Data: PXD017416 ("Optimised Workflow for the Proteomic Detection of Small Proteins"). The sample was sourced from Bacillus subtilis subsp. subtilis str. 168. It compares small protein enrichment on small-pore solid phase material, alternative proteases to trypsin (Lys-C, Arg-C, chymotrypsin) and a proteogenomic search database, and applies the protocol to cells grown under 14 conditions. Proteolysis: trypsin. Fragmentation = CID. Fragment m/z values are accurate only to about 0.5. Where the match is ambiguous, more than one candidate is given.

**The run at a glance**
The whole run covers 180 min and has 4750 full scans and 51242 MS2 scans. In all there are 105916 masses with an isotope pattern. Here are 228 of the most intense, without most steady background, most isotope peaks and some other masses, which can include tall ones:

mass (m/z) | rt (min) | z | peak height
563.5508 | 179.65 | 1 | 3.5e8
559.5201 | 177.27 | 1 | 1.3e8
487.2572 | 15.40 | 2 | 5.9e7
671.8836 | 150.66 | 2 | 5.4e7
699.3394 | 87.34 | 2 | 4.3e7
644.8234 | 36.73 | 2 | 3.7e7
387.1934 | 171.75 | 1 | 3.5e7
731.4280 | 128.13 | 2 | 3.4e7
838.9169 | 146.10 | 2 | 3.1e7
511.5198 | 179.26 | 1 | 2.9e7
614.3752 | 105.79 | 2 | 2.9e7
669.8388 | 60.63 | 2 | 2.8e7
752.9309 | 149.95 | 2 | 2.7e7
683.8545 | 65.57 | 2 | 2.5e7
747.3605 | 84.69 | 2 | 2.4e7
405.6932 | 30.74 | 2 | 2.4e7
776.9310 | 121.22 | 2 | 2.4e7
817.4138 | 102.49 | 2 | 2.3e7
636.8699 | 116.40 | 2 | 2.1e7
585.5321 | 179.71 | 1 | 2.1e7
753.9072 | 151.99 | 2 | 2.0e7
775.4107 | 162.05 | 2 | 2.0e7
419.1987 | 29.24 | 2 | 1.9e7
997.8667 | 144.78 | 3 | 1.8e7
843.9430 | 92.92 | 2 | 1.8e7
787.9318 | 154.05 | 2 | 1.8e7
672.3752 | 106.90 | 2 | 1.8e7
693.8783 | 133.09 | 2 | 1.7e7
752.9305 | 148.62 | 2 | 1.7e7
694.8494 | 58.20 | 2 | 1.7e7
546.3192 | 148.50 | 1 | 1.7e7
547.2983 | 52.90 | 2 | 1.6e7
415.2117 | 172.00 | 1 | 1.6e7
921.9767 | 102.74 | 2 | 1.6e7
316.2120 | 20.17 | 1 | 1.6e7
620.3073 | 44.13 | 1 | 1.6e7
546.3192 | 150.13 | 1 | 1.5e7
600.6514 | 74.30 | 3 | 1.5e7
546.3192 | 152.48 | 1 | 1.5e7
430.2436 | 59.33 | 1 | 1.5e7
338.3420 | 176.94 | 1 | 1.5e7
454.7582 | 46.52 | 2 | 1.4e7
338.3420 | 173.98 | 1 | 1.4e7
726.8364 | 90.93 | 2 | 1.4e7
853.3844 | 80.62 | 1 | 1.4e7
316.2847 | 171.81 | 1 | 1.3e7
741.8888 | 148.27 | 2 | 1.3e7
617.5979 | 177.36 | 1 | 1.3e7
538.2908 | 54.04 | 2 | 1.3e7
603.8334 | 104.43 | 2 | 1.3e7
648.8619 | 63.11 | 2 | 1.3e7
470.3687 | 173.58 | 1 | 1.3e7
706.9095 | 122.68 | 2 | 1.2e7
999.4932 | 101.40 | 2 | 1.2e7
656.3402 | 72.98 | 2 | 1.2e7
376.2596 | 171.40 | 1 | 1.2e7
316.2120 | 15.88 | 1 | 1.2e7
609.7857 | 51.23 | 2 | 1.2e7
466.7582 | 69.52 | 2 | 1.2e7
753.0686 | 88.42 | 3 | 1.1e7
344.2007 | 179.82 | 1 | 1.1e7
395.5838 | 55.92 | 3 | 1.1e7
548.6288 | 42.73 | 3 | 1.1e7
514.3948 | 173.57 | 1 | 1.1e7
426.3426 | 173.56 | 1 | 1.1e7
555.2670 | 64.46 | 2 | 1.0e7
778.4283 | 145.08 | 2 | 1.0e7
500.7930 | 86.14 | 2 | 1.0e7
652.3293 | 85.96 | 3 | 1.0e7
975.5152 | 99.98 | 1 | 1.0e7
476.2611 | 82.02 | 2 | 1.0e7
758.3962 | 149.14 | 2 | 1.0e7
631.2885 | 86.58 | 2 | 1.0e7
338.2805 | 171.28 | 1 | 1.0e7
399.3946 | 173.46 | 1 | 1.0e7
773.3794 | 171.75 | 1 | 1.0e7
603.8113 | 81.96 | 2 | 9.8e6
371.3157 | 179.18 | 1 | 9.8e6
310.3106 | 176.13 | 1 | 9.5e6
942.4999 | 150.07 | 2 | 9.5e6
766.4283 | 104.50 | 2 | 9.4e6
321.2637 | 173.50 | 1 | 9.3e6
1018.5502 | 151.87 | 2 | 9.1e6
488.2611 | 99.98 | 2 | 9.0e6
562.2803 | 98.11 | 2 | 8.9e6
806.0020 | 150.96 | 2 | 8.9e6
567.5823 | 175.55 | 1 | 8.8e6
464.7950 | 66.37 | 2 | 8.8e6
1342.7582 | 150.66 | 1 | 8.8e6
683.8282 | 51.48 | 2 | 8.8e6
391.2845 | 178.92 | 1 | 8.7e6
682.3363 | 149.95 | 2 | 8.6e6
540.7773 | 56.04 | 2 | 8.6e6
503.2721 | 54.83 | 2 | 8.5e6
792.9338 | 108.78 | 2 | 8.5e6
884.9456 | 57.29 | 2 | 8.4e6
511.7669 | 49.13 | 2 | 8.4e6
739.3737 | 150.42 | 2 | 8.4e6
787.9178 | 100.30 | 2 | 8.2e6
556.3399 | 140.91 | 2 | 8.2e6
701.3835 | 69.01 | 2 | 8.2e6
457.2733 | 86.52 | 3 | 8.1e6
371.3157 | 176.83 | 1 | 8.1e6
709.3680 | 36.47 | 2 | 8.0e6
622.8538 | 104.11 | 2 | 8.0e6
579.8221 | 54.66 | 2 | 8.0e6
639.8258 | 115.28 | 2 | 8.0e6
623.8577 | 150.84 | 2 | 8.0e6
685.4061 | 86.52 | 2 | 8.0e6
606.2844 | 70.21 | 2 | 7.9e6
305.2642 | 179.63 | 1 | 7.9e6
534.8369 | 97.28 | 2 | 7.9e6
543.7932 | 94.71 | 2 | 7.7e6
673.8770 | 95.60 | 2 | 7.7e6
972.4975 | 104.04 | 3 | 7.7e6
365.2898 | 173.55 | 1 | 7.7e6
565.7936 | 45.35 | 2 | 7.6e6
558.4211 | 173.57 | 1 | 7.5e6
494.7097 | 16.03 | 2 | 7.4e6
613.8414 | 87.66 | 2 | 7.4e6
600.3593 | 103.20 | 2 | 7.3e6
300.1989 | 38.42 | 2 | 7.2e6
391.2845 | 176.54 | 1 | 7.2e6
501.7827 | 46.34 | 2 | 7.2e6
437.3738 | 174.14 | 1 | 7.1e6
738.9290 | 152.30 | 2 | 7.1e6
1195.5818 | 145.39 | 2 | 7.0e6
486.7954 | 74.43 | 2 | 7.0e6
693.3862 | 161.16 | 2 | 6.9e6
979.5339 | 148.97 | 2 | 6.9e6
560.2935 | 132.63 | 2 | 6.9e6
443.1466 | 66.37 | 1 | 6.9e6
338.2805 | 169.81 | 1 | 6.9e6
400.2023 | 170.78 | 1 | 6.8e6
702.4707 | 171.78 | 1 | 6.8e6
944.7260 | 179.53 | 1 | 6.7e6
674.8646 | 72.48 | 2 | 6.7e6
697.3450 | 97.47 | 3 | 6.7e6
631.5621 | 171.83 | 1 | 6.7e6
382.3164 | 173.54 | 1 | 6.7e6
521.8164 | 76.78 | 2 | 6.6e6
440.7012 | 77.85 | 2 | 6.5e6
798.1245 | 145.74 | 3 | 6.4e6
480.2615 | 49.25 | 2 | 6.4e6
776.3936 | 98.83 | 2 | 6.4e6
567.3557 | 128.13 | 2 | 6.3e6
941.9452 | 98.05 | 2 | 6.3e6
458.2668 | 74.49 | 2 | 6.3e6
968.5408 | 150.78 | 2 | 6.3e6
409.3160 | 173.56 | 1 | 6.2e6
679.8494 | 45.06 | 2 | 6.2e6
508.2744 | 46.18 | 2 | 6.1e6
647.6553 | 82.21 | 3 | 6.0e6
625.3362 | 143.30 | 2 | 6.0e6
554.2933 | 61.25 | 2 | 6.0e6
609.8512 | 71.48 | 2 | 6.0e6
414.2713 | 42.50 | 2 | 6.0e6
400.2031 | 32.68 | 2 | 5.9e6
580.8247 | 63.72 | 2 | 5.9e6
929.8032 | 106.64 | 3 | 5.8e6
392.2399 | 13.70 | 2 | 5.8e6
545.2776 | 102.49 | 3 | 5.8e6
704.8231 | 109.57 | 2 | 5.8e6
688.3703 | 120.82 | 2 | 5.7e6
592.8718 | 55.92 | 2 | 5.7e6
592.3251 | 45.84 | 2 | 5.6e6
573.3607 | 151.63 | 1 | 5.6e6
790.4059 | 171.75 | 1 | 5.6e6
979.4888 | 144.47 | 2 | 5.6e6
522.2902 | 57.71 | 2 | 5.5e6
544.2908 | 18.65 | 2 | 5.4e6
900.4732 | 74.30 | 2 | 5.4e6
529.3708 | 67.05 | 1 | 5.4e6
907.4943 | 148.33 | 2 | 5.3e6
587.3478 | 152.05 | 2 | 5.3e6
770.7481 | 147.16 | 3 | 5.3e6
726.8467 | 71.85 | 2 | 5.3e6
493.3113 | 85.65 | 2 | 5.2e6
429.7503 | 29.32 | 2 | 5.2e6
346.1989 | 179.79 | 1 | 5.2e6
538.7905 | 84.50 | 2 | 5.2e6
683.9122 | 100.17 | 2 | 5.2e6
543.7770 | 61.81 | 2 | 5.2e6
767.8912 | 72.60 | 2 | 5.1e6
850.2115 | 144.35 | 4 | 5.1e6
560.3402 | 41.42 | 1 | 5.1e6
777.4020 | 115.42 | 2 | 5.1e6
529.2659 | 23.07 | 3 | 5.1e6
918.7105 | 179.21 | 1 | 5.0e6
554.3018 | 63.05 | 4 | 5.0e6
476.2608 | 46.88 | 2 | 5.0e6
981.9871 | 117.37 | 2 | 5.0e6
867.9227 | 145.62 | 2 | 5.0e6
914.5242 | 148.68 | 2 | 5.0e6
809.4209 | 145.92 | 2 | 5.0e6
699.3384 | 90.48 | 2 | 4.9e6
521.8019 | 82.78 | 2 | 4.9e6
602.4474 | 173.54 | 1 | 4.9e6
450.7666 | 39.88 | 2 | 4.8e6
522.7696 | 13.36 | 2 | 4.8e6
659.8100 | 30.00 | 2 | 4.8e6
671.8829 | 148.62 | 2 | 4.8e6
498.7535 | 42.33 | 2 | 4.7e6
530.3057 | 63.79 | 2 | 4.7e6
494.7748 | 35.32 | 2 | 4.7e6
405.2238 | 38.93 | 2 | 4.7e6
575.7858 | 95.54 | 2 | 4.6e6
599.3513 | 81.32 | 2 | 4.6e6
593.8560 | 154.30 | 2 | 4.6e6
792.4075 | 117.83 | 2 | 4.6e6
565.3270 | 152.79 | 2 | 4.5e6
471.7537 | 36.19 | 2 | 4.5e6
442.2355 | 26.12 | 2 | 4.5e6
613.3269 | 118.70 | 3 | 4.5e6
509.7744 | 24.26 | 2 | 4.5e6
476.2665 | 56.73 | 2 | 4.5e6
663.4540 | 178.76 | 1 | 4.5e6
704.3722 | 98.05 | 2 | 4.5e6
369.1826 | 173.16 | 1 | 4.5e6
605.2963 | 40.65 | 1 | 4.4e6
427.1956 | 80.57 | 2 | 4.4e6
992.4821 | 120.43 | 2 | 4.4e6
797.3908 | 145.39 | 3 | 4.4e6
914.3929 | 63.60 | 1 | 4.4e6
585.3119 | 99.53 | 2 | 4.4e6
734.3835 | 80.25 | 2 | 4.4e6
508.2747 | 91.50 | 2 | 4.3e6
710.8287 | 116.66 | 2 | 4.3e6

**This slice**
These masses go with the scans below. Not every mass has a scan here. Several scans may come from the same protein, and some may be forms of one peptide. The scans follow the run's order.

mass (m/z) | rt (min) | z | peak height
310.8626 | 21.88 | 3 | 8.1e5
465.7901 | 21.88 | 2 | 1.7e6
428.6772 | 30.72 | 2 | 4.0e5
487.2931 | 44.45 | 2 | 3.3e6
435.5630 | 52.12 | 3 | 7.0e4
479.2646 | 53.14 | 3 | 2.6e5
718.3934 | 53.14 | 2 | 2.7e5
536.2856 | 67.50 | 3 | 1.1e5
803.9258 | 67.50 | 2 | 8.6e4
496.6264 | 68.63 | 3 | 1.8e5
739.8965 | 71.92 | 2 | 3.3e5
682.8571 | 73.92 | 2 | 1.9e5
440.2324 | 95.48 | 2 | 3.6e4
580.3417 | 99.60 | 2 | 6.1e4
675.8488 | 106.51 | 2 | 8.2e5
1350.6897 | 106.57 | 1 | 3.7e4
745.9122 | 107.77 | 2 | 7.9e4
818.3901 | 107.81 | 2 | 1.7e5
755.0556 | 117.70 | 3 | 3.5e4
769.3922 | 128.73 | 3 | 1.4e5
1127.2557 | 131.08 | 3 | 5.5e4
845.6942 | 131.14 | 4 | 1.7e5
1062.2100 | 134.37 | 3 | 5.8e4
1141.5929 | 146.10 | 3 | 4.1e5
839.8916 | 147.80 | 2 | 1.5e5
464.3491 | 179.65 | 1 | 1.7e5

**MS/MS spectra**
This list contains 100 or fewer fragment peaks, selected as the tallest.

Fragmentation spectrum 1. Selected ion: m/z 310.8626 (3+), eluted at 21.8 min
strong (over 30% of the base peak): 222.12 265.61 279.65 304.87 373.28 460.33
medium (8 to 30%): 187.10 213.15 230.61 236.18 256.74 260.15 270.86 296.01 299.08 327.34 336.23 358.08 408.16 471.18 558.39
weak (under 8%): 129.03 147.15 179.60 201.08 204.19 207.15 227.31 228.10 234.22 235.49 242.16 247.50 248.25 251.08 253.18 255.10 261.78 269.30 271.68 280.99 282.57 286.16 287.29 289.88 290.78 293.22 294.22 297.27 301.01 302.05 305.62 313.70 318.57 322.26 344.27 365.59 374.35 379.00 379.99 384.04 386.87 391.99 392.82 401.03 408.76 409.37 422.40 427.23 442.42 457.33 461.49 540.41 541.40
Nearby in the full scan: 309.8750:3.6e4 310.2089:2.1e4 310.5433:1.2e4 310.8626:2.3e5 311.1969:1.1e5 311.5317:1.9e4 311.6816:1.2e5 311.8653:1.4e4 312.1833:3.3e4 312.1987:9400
Marked peaks:
147.15 → y1
187.10 → y3 2+
230.61 → y4 2+
236.18 → b4 2+
242.16 → y2-H2O
260.15 → y2
270.86 → b5-H2O 2+
279.65 → b5 2+
287.29 → y5 2+
304.87 → parent-H2O 3+
327.34 → b6-H2O 2+
336.23 → b6 2+
358.08 → b3
373.28 → y3
374.35 → y3 isotope
460.33 → y4
461.49 → y4 isotope
471.18 → b4
558.39 → b5
Leading candidate: SRNLSIIK
Assignment confidence: 99%
Protein: Small ribosomal subunit protein uS4 (rpsD, P21466)

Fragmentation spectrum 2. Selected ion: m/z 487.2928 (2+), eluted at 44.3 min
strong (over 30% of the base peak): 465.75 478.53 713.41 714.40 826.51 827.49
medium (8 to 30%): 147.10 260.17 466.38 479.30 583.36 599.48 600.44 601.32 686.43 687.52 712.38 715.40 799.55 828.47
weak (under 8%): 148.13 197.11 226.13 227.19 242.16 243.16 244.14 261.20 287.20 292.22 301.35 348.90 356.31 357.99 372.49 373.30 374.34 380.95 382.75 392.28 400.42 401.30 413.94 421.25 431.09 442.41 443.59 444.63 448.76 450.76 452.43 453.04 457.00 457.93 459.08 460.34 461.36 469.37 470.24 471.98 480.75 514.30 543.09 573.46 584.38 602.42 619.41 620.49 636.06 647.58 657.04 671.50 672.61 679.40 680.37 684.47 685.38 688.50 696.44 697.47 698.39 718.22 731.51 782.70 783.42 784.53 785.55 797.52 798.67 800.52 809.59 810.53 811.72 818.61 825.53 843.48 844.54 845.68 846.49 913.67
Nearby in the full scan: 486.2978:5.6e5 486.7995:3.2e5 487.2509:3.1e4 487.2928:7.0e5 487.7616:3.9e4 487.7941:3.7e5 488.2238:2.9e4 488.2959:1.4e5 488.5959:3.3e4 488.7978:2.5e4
Compared with scan 1, the neutral mass is about 43.01 Da heavier. The peaks in common include scan 1's y1, y2 and y4. Shifted by that mass: scan 1's b3 to 401.30, b4 to 514.30, b5 to 601.32.
Marked peaks:
147.10 → y1
242.16 → y2-H2O
260.17 → y2
287.20 → b2
356.31 → y3-NH3
401.30 → b3
460.34 → y4
461.36 → y4 isotope
478.53 → parent-H2O 2+
514.30 → b4
583.36 → b5-H2O
601.32 → b5
602.42 → b5 isotope
686.43 → a6
697.47 → b6-NH3
698.39 → b6-NH3 isotope
714.40 → b6
715.40 → b6 isotope
799.55 → a7
810.53 → b7-NH3
811.72 → b7-NH3 isotope
825.53 → y7-H2O
826.51 → y7-NH3
827.49 → b7
828.47 → b7 isotope
Leading candidate: (carb)-SRNLSIIK
Assignment confidence: 55%
Protein: Small ribosomal subunit protein uS4 (rpsD, P21466), if the peptide is right

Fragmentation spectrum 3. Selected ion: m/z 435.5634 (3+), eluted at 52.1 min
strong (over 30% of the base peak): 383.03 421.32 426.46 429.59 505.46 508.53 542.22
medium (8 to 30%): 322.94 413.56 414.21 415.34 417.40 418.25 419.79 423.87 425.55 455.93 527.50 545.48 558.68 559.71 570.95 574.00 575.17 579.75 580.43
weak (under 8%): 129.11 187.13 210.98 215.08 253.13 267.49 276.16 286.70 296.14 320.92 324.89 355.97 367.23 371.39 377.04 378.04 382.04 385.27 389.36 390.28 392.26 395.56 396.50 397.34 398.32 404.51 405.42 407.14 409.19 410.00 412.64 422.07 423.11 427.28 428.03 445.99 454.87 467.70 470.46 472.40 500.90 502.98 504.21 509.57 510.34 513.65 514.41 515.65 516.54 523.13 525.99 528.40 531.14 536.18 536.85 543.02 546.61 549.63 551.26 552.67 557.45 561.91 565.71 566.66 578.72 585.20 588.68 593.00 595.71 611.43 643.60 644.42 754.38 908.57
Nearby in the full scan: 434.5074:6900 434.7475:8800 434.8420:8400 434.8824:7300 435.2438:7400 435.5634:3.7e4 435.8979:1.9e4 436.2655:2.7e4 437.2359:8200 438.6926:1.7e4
Marked peaks:
296.14 → b2
383.03 → y9 3+
397.34 → y3
429.59 → parent-H2O 3+
455.93 → y7 2+
505.46 → y8 2+
510.34 → y4
527.50 → b8-H2O 2+
551.26 → b4
570.95 → b9-H2O 2+
574.00 → y9 2+
579.75 → b9 2+
754.38 → y6
908.57 → b7
Leading candidate: (carb)-DHVRPFLYSK
Assignment confidence: 55%
Protein: Post-transcriptional regulator ComN (comN, O32049), if the peptide is right

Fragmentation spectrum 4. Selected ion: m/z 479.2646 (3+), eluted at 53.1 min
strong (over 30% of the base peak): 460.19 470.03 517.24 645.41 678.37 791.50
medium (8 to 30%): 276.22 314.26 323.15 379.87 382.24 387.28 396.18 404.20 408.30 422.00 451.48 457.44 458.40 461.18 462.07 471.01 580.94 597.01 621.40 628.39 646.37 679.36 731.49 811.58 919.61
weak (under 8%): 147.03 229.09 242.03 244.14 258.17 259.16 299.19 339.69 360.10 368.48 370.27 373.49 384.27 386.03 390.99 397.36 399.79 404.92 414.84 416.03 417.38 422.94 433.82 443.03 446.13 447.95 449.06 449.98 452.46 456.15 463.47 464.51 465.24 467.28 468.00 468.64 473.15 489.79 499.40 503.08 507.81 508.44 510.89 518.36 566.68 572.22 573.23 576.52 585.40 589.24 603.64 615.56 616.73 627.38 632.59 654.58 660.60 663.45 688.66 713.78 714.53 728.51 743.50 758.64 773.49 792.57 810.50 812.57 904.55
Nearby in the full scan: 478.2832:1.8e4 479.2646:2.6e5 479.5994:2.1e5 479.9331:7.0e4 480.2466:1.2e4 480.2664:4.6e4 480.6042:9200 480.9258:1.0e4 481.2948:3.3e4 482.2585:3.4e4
Marked peaks:
258.17 → y2-H2O
276.22 → y2
323.15 → y5 2+
379.87 → y6 2+
387.28 → y3-NH3 or b7-H2O 2+
396.18 → b7 2+
404.20 → y3
408.30 → y7 2+
451.48 → b8-H2O 2+
460.19 → b8 2+
489.79 → y8 2+
517.24 → y4 or b9 2+
580.94 → b10 2+
621.40 → b5
627.38 → y5-H2O
628.39 → y5-NH3
645.41 → y5
646.37 → y5 isotope
678.37 → b6
679.36 → b6 isotope
791.50 → b7
792.57 → b7 isotope
919.61 → b8
Leading candidate: KLSEYGLQLQEK
Assignment confidence: 99%
Protein: Small ribosomal subunit protein uS4 (rpsD, P21466)

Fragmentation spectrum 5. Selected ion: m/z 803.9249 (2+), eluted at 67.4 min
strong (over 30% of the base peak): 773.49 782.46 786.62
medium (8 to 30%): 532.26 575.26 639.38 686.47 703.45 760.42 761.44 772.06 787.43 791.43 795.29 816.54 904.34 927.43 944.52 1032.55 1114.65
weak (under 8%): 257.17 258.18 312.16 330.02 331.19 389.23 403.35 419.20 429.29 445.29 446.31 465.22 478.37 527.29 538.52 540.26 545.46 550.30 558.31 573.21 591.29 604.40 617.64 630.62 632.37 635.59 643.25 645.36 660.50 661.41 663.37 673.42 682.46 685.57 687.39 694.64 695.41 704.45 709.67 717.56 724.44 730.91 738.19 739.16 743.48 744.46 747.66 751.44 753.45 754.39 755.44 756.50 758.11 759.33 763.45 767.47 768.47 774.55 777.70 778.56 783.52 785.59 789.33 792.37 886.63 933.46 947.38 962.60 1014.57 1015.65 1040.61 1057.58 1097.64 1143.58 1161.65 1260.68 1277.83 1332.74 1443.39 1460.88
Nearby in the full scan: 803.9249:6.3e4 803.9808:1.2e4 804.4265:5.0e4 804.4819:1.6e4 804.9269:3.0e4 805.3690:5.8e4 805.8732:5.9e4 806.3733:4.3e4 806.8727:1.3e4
Marked peaks:
312.16 → b3-H2O
446.31 → y3
532.26 → b5-H2O
550.30 → b5
575.26 → y4
639.38 → y10 2+
645.36 → b6-H2O
663.37 → b6
686.47 → y5-NH3
687.39 → y5-NH3 isotope
703.45 → y5
704.45 → y5 isotope
773.49 → b7-H2O
774.55 → b7-H2O isotope
791.43 → b7
792.37 → b7 isotope
816.54 → y6
886.63 → b8-H2O
927.43 → y7-NH3
944.52 → y7
1014.57 → b9-H2O
1015.65 → b9-H2O isotope
1032.55 → b9
1040.61 → y8-NH3
1057.58 → y8
1097.64 → y9-NH3
1114.65 → y9
1143.58 → b10-H2O
1161.65 → b10
1260.68 → y10-NH3
1277.83 → y10
1332.74 → b11
1460.88 → b12
Leading candidate: LSEYGLQLQEK(carb)QK
Assignment confidence: 90%
Protein: Small ribosomal subunit protein uS4 (rpsD, P21466)

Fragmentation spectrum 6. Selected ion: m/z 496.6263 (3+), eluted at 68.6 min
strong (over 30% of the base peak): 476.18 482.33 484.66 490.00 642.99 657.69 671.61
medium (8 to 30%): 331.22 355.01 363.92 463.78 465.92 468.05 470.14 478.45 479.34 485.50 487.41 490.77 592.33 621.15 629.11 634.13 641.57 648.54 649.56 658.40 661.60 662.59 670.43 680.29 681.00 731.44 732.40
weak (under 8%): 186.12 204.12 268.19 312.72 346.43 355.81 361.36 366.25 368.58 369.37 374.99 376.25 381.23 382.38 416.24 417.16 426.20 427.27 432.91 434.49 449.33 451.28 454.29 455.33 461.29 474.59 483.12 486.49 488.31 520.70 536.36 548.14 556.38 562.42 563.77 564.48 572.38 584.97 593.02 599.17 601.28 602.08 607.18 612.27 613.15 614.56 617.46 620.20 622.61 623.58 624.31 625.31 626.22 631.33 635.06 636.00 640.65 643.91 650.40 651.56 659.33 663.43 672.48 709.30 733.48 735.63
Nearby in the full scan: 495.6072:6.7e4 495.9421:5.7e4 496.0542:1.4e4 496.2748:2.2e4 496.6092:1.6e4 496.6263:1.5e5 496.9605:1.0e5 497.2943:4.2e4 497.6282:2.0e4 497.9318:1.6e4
Marked peaks:
204.12 → y2
363.92 → b6 2+ or y11 3+
449.33 → y5
463.78 → b8 2+
556.38 → b4
592.33 → b11 2+
642.99 → b12 2+
662.59 → b13-H2O 2+
671.61 → b13 2+
Leading candidate: (carb)-LSRRLGISLSGTGK
Assignment confidence: 70%
Protein: Small ribosomal subunit protein uS4 (rpsD, P21466), if the peptide is right

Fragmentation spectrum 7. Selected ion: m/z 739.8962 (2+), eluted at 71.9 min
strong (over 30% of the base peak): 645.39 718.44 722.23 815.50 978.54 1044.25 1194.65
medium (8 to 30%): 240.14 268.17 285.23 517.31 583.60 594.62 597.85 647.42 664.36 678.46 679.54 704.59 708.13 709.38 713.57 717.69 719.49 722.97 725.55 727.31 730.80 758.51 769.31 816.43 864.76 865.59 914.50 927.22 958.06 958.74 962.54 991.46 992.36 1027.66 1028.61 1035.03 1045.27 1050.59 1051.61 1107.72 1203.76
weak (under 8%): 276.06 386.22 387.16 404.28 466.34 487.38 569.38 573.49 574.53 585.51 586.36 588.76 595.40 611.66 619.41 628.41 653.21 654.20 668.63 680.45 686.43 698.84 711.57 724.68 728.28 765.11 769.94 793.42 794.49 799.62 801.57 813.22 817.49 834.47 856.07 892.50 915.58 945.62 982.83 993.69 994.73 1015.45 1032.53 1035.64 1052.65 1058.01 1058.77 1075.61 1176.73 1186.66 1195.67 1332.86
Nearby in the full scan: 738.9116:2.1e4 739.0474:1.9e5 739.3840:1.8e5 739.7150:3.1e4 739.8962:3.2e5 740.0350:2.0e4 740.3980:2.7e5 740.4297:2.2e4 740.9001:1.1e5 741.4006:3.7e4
Against scan 4, the neutral mass is about 43.01 Da heavier. Shared peaks include that scan's y2, y3 and y5. Shifted by that mass: that scan's b5 to 664.36, b7 to 834.47, b8 to 962.54.
Marked peaks:
268.17 → b2-NH3
276.06 → y2
285.23 → b2
386.22 → y3-H2O
387.16 → y3-NH3
404.28 → y3
517.31 → y4
597.85 → y10 2+
628.41 → y5-NH3
645.39 → y5
647.42 → b5-NH3
664.36 → b5
730.80 → parent-H2O 2+
758.51 → y6
815.50 → y7
834.47 → b7
962.54 → b8
978.54 → y8
1075.61 → b9
1107.72 → y9
1186.66 → b10-NH3
1194.65 → y10
1195.67 → y10 isotope
1203.76 → b10
1332.86 → b11
Leading candidate: K(carb)LSEYGLQLQEK
Assignment confidence: 65%
Alternatives: (carb)-KLSEYGLQLQEK 25%
These differ only in where the modification sits.
Protein: Small ribosomal subunit protein uS4 (rpsD, P21466)

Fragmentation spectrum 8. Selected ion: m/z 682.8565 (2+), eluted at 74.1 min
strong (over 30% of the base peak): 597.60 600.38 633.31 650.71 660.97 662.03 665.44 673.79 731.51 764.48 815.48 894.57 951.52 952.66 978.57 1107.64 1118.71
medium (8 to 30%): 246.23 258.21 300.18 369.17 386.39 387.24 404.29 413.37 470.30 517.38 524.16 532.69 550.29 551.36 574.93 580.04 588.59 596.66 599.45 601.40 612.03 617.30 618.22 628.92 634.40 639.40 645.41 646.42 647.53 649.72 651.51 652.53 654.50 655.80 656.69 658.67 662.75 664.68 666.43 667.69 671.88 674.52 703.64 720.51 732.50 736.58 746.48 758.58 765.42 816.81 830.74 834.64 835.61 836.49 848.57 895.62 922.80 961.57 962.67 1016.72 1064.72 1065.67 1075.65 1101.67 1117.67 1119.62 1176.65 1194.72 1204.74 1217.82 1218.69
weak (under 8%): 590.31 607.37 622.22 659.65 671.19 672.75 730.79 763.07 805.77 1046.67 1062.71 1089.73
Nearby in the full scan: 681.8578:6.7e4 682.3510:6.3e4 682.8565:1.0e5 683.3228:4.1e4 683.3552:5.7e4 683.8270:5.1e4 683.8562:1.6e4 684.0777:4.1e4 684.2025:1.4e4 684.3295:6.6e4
Compared with scan 4, the neutral mass is about 71.07 Da lighter. Recurring here: that scan's y3 and y5. Moved by the same mass: that scan's b5 to 550.29 (b4 here), b6 to 607.37 (b5 here).
Marked peaks:
258.21 → b2
369.17 → b3-H2O
387.24 → b3
404.29 → y3
517.38 → y4
550.29 → b4
551.36 → b4 isotope
590.31 → b5-NH3
607.37 → b5
645.41 → y5
646.42 → y5 isotope
673.79 → parent-H2O 2+
758.58 → y6
815.48 → y7
961.57 → b8
978.57 → y8
1107.64 → y9
1176.65 → y10-H2O
1194.72 → y10
1218.69 → b10
Leading candidate: (cam)-LSEYGLQLQEK
Assignment confidence: 80%
Protein: Small ribosomal subunit protein uS4 (rpsD, P21466), if the peptide is right

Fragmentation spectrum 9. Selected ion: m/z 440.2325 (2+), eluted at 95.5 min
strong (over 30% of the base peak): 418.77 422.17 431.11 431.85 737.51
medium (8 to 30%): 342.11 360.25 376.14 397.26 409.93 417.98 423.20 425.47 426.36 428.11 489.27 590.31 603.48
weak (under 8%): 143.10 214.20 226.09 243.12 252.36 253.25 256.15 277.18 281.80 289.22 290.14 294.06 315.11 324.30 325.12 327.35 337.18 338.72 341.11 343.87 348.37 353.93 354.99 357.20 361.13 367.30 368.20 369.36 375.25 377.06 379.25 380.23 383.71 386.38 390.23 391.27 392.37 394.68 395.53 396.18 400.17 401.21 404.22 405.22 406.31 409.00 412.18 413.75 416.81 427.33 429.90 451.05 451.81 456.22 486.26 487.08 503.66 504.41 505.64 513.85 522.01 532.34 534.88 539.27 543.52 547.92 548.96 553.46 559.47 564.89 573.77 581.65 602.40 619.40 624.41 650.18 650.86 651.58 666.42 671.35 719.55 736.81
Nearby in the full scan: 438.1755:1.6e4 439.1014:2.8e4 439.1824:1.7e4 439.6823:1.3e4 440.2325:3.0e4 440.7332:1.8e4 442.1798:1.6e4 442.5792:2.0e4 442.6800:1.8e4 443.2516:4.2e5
Marked peaks:
143.10 → b1
290.14 → b2
360.25 → y6-H2O 2+
376.14 → y3
377.06 → y3 isotope
391.27 → b3
431.11 → parent-H2O 2+
486.26 → b4-H2O
487.08 → b4-H2O isotope
489.27 → y4
590.31 → y5
619.40 → b5
737.51 → y6
Leading candidate: (carb)-VFTLDNK
Assignment confidence: 90%
Protein: Transcription antiterminator LicT (licT, P39805)

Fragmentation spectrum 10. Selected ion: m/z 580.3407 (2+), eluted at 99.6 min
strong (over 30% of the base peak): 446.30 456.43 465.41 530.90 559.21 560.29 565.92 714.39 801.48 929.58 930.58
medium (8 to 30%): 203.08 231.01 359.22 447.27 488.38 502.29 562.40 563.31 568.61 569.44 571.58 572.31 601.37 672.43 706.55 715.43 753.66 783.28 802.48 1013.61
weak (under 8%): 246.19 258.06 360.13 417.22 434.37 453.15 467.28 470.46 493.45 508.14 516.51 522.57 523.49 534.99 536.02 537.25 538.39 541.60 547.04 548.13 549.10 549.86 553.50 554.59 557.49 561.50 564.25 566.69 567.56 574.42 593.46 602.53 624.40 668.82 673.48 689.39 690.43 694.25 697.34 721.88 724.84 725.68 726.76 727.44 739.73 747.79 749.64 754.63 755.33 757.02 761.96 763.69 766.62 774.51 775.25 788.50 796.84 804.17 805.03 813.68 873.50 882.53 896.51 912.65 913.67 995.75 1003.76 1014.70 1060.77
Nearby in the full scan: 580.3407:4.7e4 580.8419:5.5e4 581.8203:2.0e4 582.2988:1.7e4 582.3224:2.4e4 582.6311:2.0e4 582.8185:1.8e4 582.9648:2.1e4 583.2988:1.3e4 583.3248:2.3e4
Marked peaks:
203.08 → a2
231.01 → b2
246.19 → y2
359.22 → b3 or y3
446.30 → y4
447.27 → y4 isotope
456.43 → y8-H2O 2+
465.41 → y8 2+
488.38 → b4
530.90 → y9 2+
559.21 → y5
560.29 → y5 isotope
571.58 → parent-H2O 2+
572.31 → parent-NH3 2+
601.37 → b5
602.53 → b5 isotope
672.43 → y6
673.48 → y6 isotope
697.34 → b6-NH3
714.39 → b6
715.43 → b6 isotope
801.48 → y7
802.48 → y7 isotope
896.51 → b8-H2O
929.58 → y8
930.58 → y8 isotope
1013.61 → b9
1014.70 → b9 isotope
Leading candidate: VMQEILSIVK
Assignment confidence: 99%
Protein: Transcription antiterminator LicT (licT, P39805)

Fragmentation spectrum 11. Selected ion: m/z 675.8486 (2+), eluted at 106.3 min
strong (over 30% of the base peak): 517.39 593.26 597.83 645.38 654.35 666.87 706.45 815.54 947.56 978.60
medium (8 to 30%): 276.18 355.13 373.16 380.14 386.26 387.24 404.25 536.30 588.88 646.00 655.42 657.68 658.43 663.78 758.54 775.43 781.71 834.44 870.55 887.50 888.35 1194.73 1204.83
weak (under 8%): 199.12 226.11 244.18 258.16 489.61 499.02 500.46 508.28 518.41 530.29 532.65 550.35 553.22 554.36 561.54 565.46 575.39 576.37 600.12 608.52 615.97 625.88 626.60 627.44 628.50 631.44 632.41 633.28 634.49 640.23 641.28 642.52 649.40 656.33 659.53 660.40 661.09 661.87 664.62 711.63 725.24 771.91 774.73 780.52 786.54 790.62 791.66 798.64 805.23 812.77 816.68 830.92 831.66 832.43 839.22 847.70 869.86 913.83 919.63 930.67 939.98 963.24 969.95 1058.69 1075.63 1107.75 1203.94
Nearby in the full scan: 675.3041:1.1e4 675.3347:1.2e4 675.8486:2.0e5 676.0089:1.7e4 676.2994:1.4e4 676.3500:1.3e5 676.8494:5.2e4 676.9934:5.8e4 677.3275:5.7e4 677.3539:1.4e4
Relative to scan 4, the neutral mass is about 85.09 Da lighter. Shared peaks include that scan's y2, y3, y5 and y6 2+. Moved by the same mass: scan 4's b5 to 536.30 (b4 here), b6 to 593.26 (b5 here), b7 to 706.45 (b6 here), b8 to 834.44 (b7 here).
Marked peaks:
226.11 → b2-H2O
244.18 → b2
276.18 → y2
355.13 → b3-H2O
373.16 → b3
380.14 → y6 2+
386.26 → y3-H2O
404.25 → y3
508.28 → a4
517.39 → y4
536.30 → b4
575.39 → b5-H2O
588.88 → y10-H2O 2+
593.26 → b5
597.83 → y10 2+
627.44 → y5-H2O
628.50 → y5-NH3
645.38 → y5
666.87 → parent-H2O 2+
706.45 → b6
758.54 → y6
815.54 → y7
816.68 → y7 isotope
834.44 → b7
947.56 → b8
978.60 → y8
1075.63 → b9
1194.73 → y10
Leading candidate: (carb)-LSEYGLQLQEK
Assignment confidence: 90%
Protein: Small ribosomal subunit protein uS4 (rpsD, P21466)

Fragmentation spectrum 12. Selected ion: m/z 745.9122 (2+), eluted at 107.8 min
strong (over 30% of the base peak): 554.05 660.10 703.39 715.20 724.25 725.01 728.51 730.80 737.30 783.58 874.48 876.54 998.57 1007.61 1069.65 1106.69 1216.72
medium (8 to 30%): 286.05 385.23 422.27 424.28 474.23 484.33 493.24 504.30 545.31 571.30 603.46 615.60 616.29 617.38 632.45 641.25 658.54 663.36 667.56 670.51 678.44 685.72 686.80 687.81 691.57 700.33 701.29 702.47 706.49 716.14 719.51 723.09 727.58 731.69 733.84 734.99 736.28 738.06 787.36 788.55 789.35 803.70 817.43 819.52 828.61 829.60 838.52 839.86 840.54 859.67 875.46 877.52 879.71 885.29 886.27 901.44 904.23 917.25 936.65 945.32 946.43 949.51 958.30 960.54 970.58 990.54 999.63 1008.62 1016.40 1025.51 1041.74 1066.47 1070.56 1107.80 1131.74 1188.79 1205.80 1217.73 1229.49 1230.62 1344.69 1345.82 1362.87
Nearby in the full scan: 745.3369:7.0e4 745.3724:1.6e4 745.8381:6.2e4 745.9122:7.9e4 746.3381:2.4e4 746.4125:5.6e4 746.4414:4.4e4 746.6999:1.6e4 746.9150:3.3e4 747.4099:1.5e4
Marked peaks:
286.05 → b2
385.23 → b3
422.27 → y3
484.33 → b4
493.24 → y4
504.30 → y9 2+
554.05 → y10 2+
603.46 → y11 2+
660.10 → y12 2+
663.36 → y6
737.30 → parent-H2O 2+
819.52 → y7
876.54 → y8
877.52 → y8 isotope
990.54 → y9-NH3
998.57 → b9
999.63 → b9 isotope
1007.61 → y9
1008.62 → y9 isotope
1069.65 → b10
1070.56 → b10 isotope
1106.69 → y10
1107.80 → y10 isotope
1205.80 → y11
1216.72 → b11
1217.73 → b11 isotope
1344.69 → b12
1345.82 → b12 isotope
Leading candidate: (carb)-ELVVMGRGLAFQK
Assignment confidence: 85%
Protein: Transcription antiterminator LicT (licT, P39805)

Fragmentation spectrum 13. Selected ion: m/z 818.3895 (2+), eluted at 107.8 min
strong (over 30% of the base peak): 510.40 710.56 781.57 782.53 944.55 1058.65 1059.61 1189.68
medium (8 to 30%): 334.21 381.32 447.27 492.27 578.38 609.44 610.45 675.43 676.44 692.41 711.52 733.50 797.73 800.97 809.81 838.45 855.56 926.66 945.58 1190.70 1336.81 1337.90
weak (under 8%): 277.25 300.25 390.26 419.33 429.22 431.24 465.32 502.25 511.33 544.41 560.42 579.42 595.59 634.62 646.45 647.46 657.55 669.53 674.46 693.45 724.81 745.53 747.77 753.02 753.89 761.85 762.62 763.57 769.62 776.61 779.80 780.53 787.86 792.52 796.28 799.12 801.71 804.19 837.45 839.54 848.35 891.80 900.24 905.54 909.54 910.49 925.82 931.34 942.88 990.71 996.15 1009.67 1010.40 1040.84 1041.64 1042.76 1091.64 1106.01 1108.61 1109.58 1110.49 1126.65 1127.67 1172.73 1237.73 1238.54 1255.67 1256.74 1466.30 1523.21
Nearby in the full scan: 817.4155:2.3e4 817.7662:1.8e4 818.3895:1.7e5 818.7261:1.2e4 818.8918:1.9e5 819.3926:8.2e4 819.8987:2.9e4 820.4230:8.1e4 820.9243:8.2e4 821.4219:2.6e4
Marked peaks:
277.25 → y2-NH3
300.25 → b3
381.32 → y3
419.33 → a4
447.27 → b4
510.40 → y4
511.33 → y4 isotope
560.42 → b5-H2O
578.38 → b5
609.44 → y5
674.46 → b6-H2O
675.43 → b6-NH3
676.44 → b6-NH3 isotope
692.41 → b6
710.56 → y6
711.52 → y6 isotope
733.50 → y12 2+
781.57 → y7
782.53 → y7 isotope
809.81 → parent-H2O 2+
837.45 → b7-H2O
838.45 → b7-NH3
839.54 → b7-NH3 isotope
855.56 → b7
909.54 → b8-NH3
926.66 → b8 or y8-H2O
944.55 → y8
945.58 → y8 isotope
1009.67 → b9-H2O
1041.64 → y9-NH3
1042.76 → y9-NH3 isotope
1058.65 → y9
1059.61 → y9 isotope
1108.61 → b10-H2O
1109.58 → b10-NH3
1110.49 → b10-NH3 isotope
1126.65 → b10
1127.67 → b10 isotope
1172.73 → y10-NH3
1189.68 → y10
1190.70 → y10 isotope
1237.73 → b11-H2O
1238.54 → b11-H2O isotope
1255.67 → b11
1256.74 → b11 isotope
1336.81 → y11
1337.90 → y11 isotope
Leading candidate: IGEFMNYATVESFK
Assignment confidence: 99%
Protein: Post-transcriptional regulator ComN (comN, O32049)

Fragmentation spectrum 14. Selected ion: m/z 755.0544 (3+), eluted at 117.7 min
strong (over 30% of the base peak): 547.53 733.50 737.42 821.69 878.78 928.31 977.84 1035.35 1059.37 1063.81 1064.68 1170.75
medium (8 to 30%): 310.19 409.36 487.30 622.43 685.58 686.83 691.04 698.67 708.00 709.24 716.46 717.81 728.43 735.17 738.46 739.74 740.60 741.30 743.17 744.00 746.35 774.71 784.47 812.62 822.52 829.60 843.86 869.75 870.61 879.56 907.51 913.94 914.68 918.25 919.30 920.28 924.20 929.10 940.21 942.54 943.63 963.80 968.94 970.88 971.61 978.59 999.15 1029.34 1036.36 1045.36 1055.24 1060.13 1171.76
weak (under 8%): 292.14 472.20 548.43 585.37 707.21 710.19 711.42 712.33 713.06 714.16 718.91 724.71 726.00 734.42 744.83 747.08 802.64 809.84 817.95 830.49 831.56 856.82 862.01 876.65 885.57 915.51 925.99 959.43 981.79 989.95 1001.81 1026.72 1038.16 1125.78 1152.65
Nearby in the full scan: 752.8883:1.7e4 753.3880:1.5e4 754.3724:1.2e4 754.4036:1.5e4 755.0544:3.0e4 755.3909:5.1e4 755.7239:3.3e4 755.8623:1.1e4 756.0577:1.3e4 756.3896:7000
Marked peaks:
310.19 → y2
409.36 → y3
547.53 → y9 2+
585.37 → b5
622.43 → y5
716.46 → b6
737.42 → y6
738.46 → y6 isotope
774.71 → y13 2+
821.69 → b14 2+
829.60 → b7
830.49 → b7 isotope
878.78 → b15 2+
913.94 → y15 2+
928.31 → b16 2+
942.54 → b8
970.88 → y16 2+
977.84 → b17 2+
1035.35 → y17 2+
1059.37 → b18 2+
1063.81 → y18 2+
1152.65 → b10-H2O
1170.75 → b10
1171.76 → b10 isotope
Leading candidate: HGENFMILLDSRLDNVVYK
Assignment confidence: 99%
Protein: Small ribosomal subunit protein uS4 (rpsD, P21466)

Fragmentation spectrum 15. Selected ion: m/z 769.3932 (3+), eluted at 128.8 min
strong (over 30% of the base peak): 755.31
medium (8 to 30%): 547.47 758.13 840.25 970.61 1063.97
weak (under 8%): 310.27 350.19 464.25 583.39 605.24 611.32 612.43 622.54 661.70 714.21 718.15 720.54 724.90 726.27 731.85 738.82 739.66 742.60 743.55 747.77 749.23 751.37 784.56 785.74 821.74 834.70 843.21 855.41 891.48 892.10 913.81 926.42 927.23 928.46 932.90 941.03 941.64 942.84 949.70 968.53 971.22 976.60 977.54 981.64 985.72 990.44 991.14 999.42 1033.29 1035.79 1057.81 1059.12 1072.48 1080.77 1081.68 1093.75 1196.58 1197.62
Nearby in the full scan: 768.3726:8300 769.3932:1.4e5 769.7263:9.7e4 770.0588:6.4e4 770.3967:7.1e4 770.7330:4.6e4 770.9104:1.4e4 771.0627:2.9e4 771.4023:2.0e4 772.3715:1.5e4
Against scan 14, this peptide measures about 43.02 Da heavier. Recurring here: scan 14's y2, y5, y9 2+, y15 2+, y16 2+ and y18 2+.
Marked peaks:
310.27 → y2
464.25 → b4-NH3
547.47 → y9 2+
611.32 → b5-NH3
612.43 → b5-NH3 isotope
622.54 → y5
718.15 → y12 2+
840.25 → y14 2+
855.41 → b7-NH3
913.81 → y15 2+
970.61 → y16 2+
1063.97 → y18 2+
1196.58 → b10-NH3
1197.62 → b10-NH3 isotope
Leading candidate: (carb)-HGENFMILLDSRLDNVVYK
Assignment confidence: 85%
Protein: Small ribosomal subunit protein uS4 (rpsD, P21466)

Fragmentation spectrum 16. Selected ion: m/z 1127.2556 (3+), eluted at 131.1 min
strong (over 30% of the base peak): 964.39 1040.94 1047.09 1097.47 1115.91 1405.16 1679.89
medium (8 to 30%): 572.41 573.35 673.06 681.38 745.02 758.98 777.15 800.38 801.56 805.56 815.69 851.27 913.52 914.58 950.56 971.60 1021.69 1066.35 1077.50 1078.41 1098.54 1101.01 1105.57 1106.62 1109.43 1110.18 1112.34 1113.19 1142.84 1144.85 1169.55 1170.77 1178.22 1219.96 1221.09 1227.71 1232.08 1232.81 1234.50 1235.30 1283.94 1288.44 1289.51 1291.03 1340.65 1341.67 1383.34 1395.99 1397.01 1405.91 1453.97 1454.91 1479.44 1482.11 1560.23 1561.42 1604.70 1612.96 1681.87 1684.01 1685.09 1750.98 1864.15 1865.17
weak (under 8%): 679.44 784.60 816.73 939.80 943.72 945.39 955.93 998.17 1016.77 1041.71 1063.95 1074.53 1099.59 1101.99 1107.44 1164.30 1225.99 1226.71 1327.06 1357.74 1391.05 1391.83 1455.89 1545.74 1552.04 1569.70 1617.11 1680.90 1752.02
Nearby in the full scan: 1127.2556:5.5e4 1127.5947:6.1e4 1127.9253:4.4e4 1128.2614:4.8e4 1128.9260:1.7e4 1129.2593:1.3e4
Marked peaks:
572.41 → y4
758.98 → b13 2+
800.38 → y6
801.56 → y6 isotope
851.27 → b15 2+
913.52 → y7
964.39 → b17 2+
1040.94 → y18 2+
1077.50 → b19 2+
1097.47 → y9
1098.54 → y9 isotope
1226.71 → y10
1232.08 → y21 2+
1288.44 → y22 2+
1291.03 → b23 2+
1340.65 → y11
1341.67 → y11 isotope
1405.16 → b25 2+
1679.89 → y14
1680.90 → y14 isotope
1750.98 → y15
1752.02 → y15 isotope
Leading candidate: LEGTFTRLPERSELAPEINEALIVEFYSR
Assignment confidence: 99%
Protein: Small ribosomal subunit protein uS4 (rpsD, P21466)

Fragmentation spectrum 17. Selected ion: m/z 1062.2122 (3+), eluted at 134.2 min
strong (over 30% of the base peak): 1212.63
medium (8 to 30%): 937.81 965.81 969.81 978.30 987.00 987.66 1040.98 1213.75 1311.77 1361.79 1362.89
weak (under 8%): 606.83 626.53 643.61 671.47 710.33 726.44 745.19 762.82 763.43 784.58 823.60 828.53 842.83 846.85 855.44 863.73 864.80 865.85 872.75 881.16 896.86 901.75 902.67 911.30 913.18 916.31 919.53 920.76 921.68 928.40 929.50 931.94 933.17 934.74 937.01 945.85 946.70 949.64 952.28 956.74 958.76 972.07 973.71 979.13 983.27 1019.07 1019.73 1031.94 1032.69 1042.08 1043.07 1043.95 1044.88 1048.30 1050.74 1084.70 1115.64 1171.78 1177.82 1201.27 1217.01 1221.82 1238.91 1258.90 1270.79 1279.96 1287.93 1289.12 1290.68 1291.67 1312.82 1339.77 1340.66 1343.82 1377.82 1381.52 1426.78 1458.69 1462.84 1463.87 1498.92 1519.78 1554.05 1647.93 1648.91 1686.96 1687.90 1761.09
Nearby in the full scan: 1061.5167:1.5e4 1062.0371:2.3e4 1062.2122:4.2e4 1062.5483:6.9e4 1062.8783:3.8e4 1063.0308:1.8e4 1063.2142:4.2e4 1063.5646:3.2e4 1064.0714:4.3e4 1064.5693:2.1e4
Marked peaks:
671.47 → b6
710.33 → y6
784.58 → b7
823.60 → y7
937.81 → b16 2+
978.30 → b17-H2O 2+
987.00 → b17 2+
1084.70 → b9
1171.78 → b10
1212.63 → y10
1213.75 → y10 isotope
1270.79 → b11
1311.77 → y11
1312.82 → y11 isotope
1498.92 → b13
1686.96 → y14
1687.90 → y14 isotope
Leading candidate: SRNLSIIK(carb)ESVEVNNFVPEYLTFDAEK
Assignment confidence: 85%
Protein: Small ribosomal subunit protein uS4 (rpsD, P21466)

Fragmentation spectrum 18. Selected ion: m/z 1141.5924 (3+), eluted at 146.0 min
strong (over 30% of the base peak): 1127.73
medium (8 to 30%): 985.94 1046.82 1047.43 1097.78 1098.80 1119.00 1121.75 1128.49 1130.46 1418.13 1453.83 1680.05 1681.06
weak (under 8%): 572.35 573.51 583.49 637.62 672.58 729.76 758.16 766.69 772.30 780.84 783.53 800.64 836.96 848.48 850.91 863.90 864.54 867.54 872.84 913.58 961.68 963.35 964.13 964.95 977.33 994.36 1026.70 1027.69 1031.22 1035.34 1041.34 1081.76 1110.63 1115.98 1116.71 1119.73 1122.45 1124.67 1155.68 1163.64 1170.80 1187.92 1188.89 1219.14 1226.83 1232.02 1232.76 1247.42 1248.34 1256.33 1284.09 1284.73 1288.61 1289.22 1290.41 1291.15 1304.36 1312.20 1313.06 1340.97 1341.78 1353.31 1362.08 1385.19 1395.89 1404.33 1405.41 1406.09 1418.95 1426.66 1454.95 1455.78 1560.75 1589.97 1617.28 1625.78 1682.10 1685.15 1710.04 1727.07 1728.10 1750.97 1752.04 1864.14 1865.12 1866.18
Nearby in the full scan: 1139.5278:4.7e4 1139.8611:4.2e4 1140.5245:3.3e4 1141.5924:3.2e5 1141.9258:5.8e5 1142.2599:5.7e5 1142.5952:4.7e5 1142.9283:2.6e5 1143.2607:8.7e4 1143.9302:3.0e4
Compared with scan 16, this peptide measures about 43.01 Da heavier. Shared peaks include that scan's y4, y6, y7, y9, y10, y11, y14 and y15. Shifted by that mass, divided by the ion's charge: that scan's b17 2+ to 985.94.
Marked peaks:
572.35 → y4
573.51 → y4 isotope
800.64 → y6
848.48 → b7
913.58 → y7
961.68 → b8
985.94 → b17 2+
1026.70 → y8
1027.69 → y8 isotope
1046.82 → y27 3+
1097.78 → y9
1098.80 → y9 isotope
1119.00 → y19 2+
1187.92 → b10
1188.89 → b10 isotope
1226.83 → y10
1340.97 → y11
1362.08 → b24 2+
1453.83 → y12
1454.95 → y12 isotope
1680.05 → y14
1681.06 → y14 isotope
1750.97 → y15
1752.04 → y15 isotope
1864.14 → y16
Leading candidate: (carb)-LEGTFTRLPERSELAPEINEALIVEFYSR
Assignment confidence: 70%
Protein: Small ribosomal subunit protein uS4 (rpsD, P21466), if the peptide is right

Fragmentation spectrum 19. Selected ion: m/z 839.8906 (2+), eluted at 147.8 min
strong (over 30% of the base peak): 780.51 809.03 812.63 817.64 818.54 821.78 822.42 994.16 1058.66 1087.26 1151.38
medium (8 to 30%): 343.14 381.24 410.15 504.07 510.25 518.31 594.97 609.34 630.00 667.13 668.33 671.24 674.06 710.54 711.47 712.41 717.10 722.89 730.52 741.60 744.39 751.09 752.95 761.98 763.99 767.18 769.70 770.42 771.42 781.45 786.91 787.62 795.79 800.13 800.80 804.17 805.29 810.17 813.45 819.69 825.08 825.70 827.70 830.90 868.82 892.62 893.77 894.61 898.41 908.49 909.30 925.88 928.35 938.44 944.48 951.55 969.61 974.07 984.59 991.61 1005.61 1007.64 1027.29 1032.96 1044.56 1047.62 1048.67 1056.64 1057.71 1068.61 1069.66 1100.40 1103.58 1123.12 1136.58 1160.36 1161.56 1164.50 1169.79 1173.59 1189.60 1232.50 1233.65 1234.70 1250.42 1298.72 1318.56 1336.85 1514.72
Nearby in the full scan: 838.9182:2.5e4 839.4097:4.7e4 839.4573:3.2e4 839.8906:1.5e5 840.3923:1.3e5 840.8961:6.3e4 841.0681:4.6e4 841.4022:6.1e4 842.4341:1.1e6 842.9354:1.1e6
Relative to scan 13, the neutral mass is about 43.00 Da heavier. The peaks in common include scan 13's y3, y4, y5, y6, y8, y9, y10 and y11. Shifted by that mass: that scan's b3 to 343.14, b7 to 898.41, b10 to 1169.79, b11 to 1298.72.
Marked peaks:
343.14 → b3
381.24 → y3
510.25 → y4
609.34 → y5
710.54 → y6
761.98 → y13 2+
830.90 → parent-H2O 2+
898.41 → b7
944.48 → y8
951.55 → b8-H2O
969.61 → b8
1058.66 → y9
1169.79 → b10
1189.60 → y10
1298.72 → b11
1336.85 → y11
1514.72 → b13-H2O
Leading candidate: (carb)-IGEFMNYATVESFK
Assignment confidence: 90%
Protein: Post-transcriptional regulator ComN (comN, O32049)

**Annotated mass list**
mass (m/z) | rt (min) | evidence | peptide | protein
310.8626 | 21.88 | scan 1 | SRNLSIIK | rpsD
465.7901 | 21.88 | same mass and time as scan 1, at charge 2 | SRNLSIIK | rpsD
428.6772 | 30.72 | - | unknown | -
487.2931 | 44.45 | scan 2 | (carb)-SRNLSIIK (uncertain) | rpsD, if the peptide is right
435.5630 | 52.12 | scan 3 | (carb)-DHVRPFLYSK (uncertain) | comN, if the peptide is right
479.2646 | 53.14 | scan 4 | KLSEYGLQLQEK | rpsD
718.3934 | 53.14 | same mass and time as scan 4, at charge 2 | KLSEYGLQLQEK | rpsD
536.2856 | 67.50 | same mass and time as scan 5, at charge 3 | LSEYGLQLQEK(carb)QK | rpsD
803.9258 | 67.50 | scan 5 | LSEYGLQLQEK(carb)QK | rpsD
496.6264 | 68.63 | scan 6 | (carb)-LSRRLGISLSGTGK (uncertain) | rpsD, if the peptide is right
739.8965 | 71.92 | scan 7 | K(carb)LSEYGLQLQEK (site uncertain) | rpsD
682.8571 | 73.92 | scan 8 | (cam)-LSEYGLQLQEK (uncertain) | rpsD, if the peptide is right
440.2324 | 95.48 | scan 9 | (carb)-VFTLDNK | licT
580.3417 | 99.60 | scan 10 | VMQEILSIVK | licT
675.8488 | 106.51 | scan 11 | (carb)-LSEYGLQLQEK | rpsD
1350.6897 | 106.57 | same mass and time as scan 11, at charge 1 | (carb)-LSEYGLQLQEK | rpsD
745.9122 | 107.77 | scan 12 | (carb)-ELVVMGRGLAFQK | licT
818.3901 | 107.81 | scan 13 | IGEFMNYATVESFK | comN
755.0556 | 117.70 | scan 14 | HGENFMILLDSRLDNVVYK | rpsD
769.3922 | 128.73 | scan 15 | (carb)-HGENFMILLDSRLDNVVYK | rpsD
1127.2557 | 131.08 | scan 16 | LEGTFTRLPERSELAPEINEALIVEFYSR | rpsD
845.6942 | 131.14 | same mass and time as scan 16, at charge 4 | LEGTFTRLPERSELAPEINEALIVEFYSR | rpsD
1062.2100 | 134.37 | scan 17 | SRNLSIIK(carb)ESVEVNNFVPEYLTFDAEK | rpsD
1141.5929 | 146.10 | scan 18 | (carb)-LEGTFTRLPERSELAPEINEALIVEFYSR (uncertain) | rpsD, if the peptide is right
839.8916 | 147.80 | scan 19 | (carb)-IGEFMNYATVESFK | comN
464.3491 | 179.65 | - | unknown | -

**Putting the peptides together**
- Scans 1, 4, 5, 7, 11, 14, 15, 16 and 17: 7 peptides of Small ribosomal subunit protein uS4 (rpsD, P21466). These scans cover residues 43-56, 82-100 and 145-200 of its 200 residues. Scans 2, 6, 8 and 18 may belong here too.
- Scans 9, 10 and 12: 3 peptides of Transcription antiterminator LicT (licT, P39805). These scans cover residues 21-33, 47-53 and 178-187 of its 277 residues.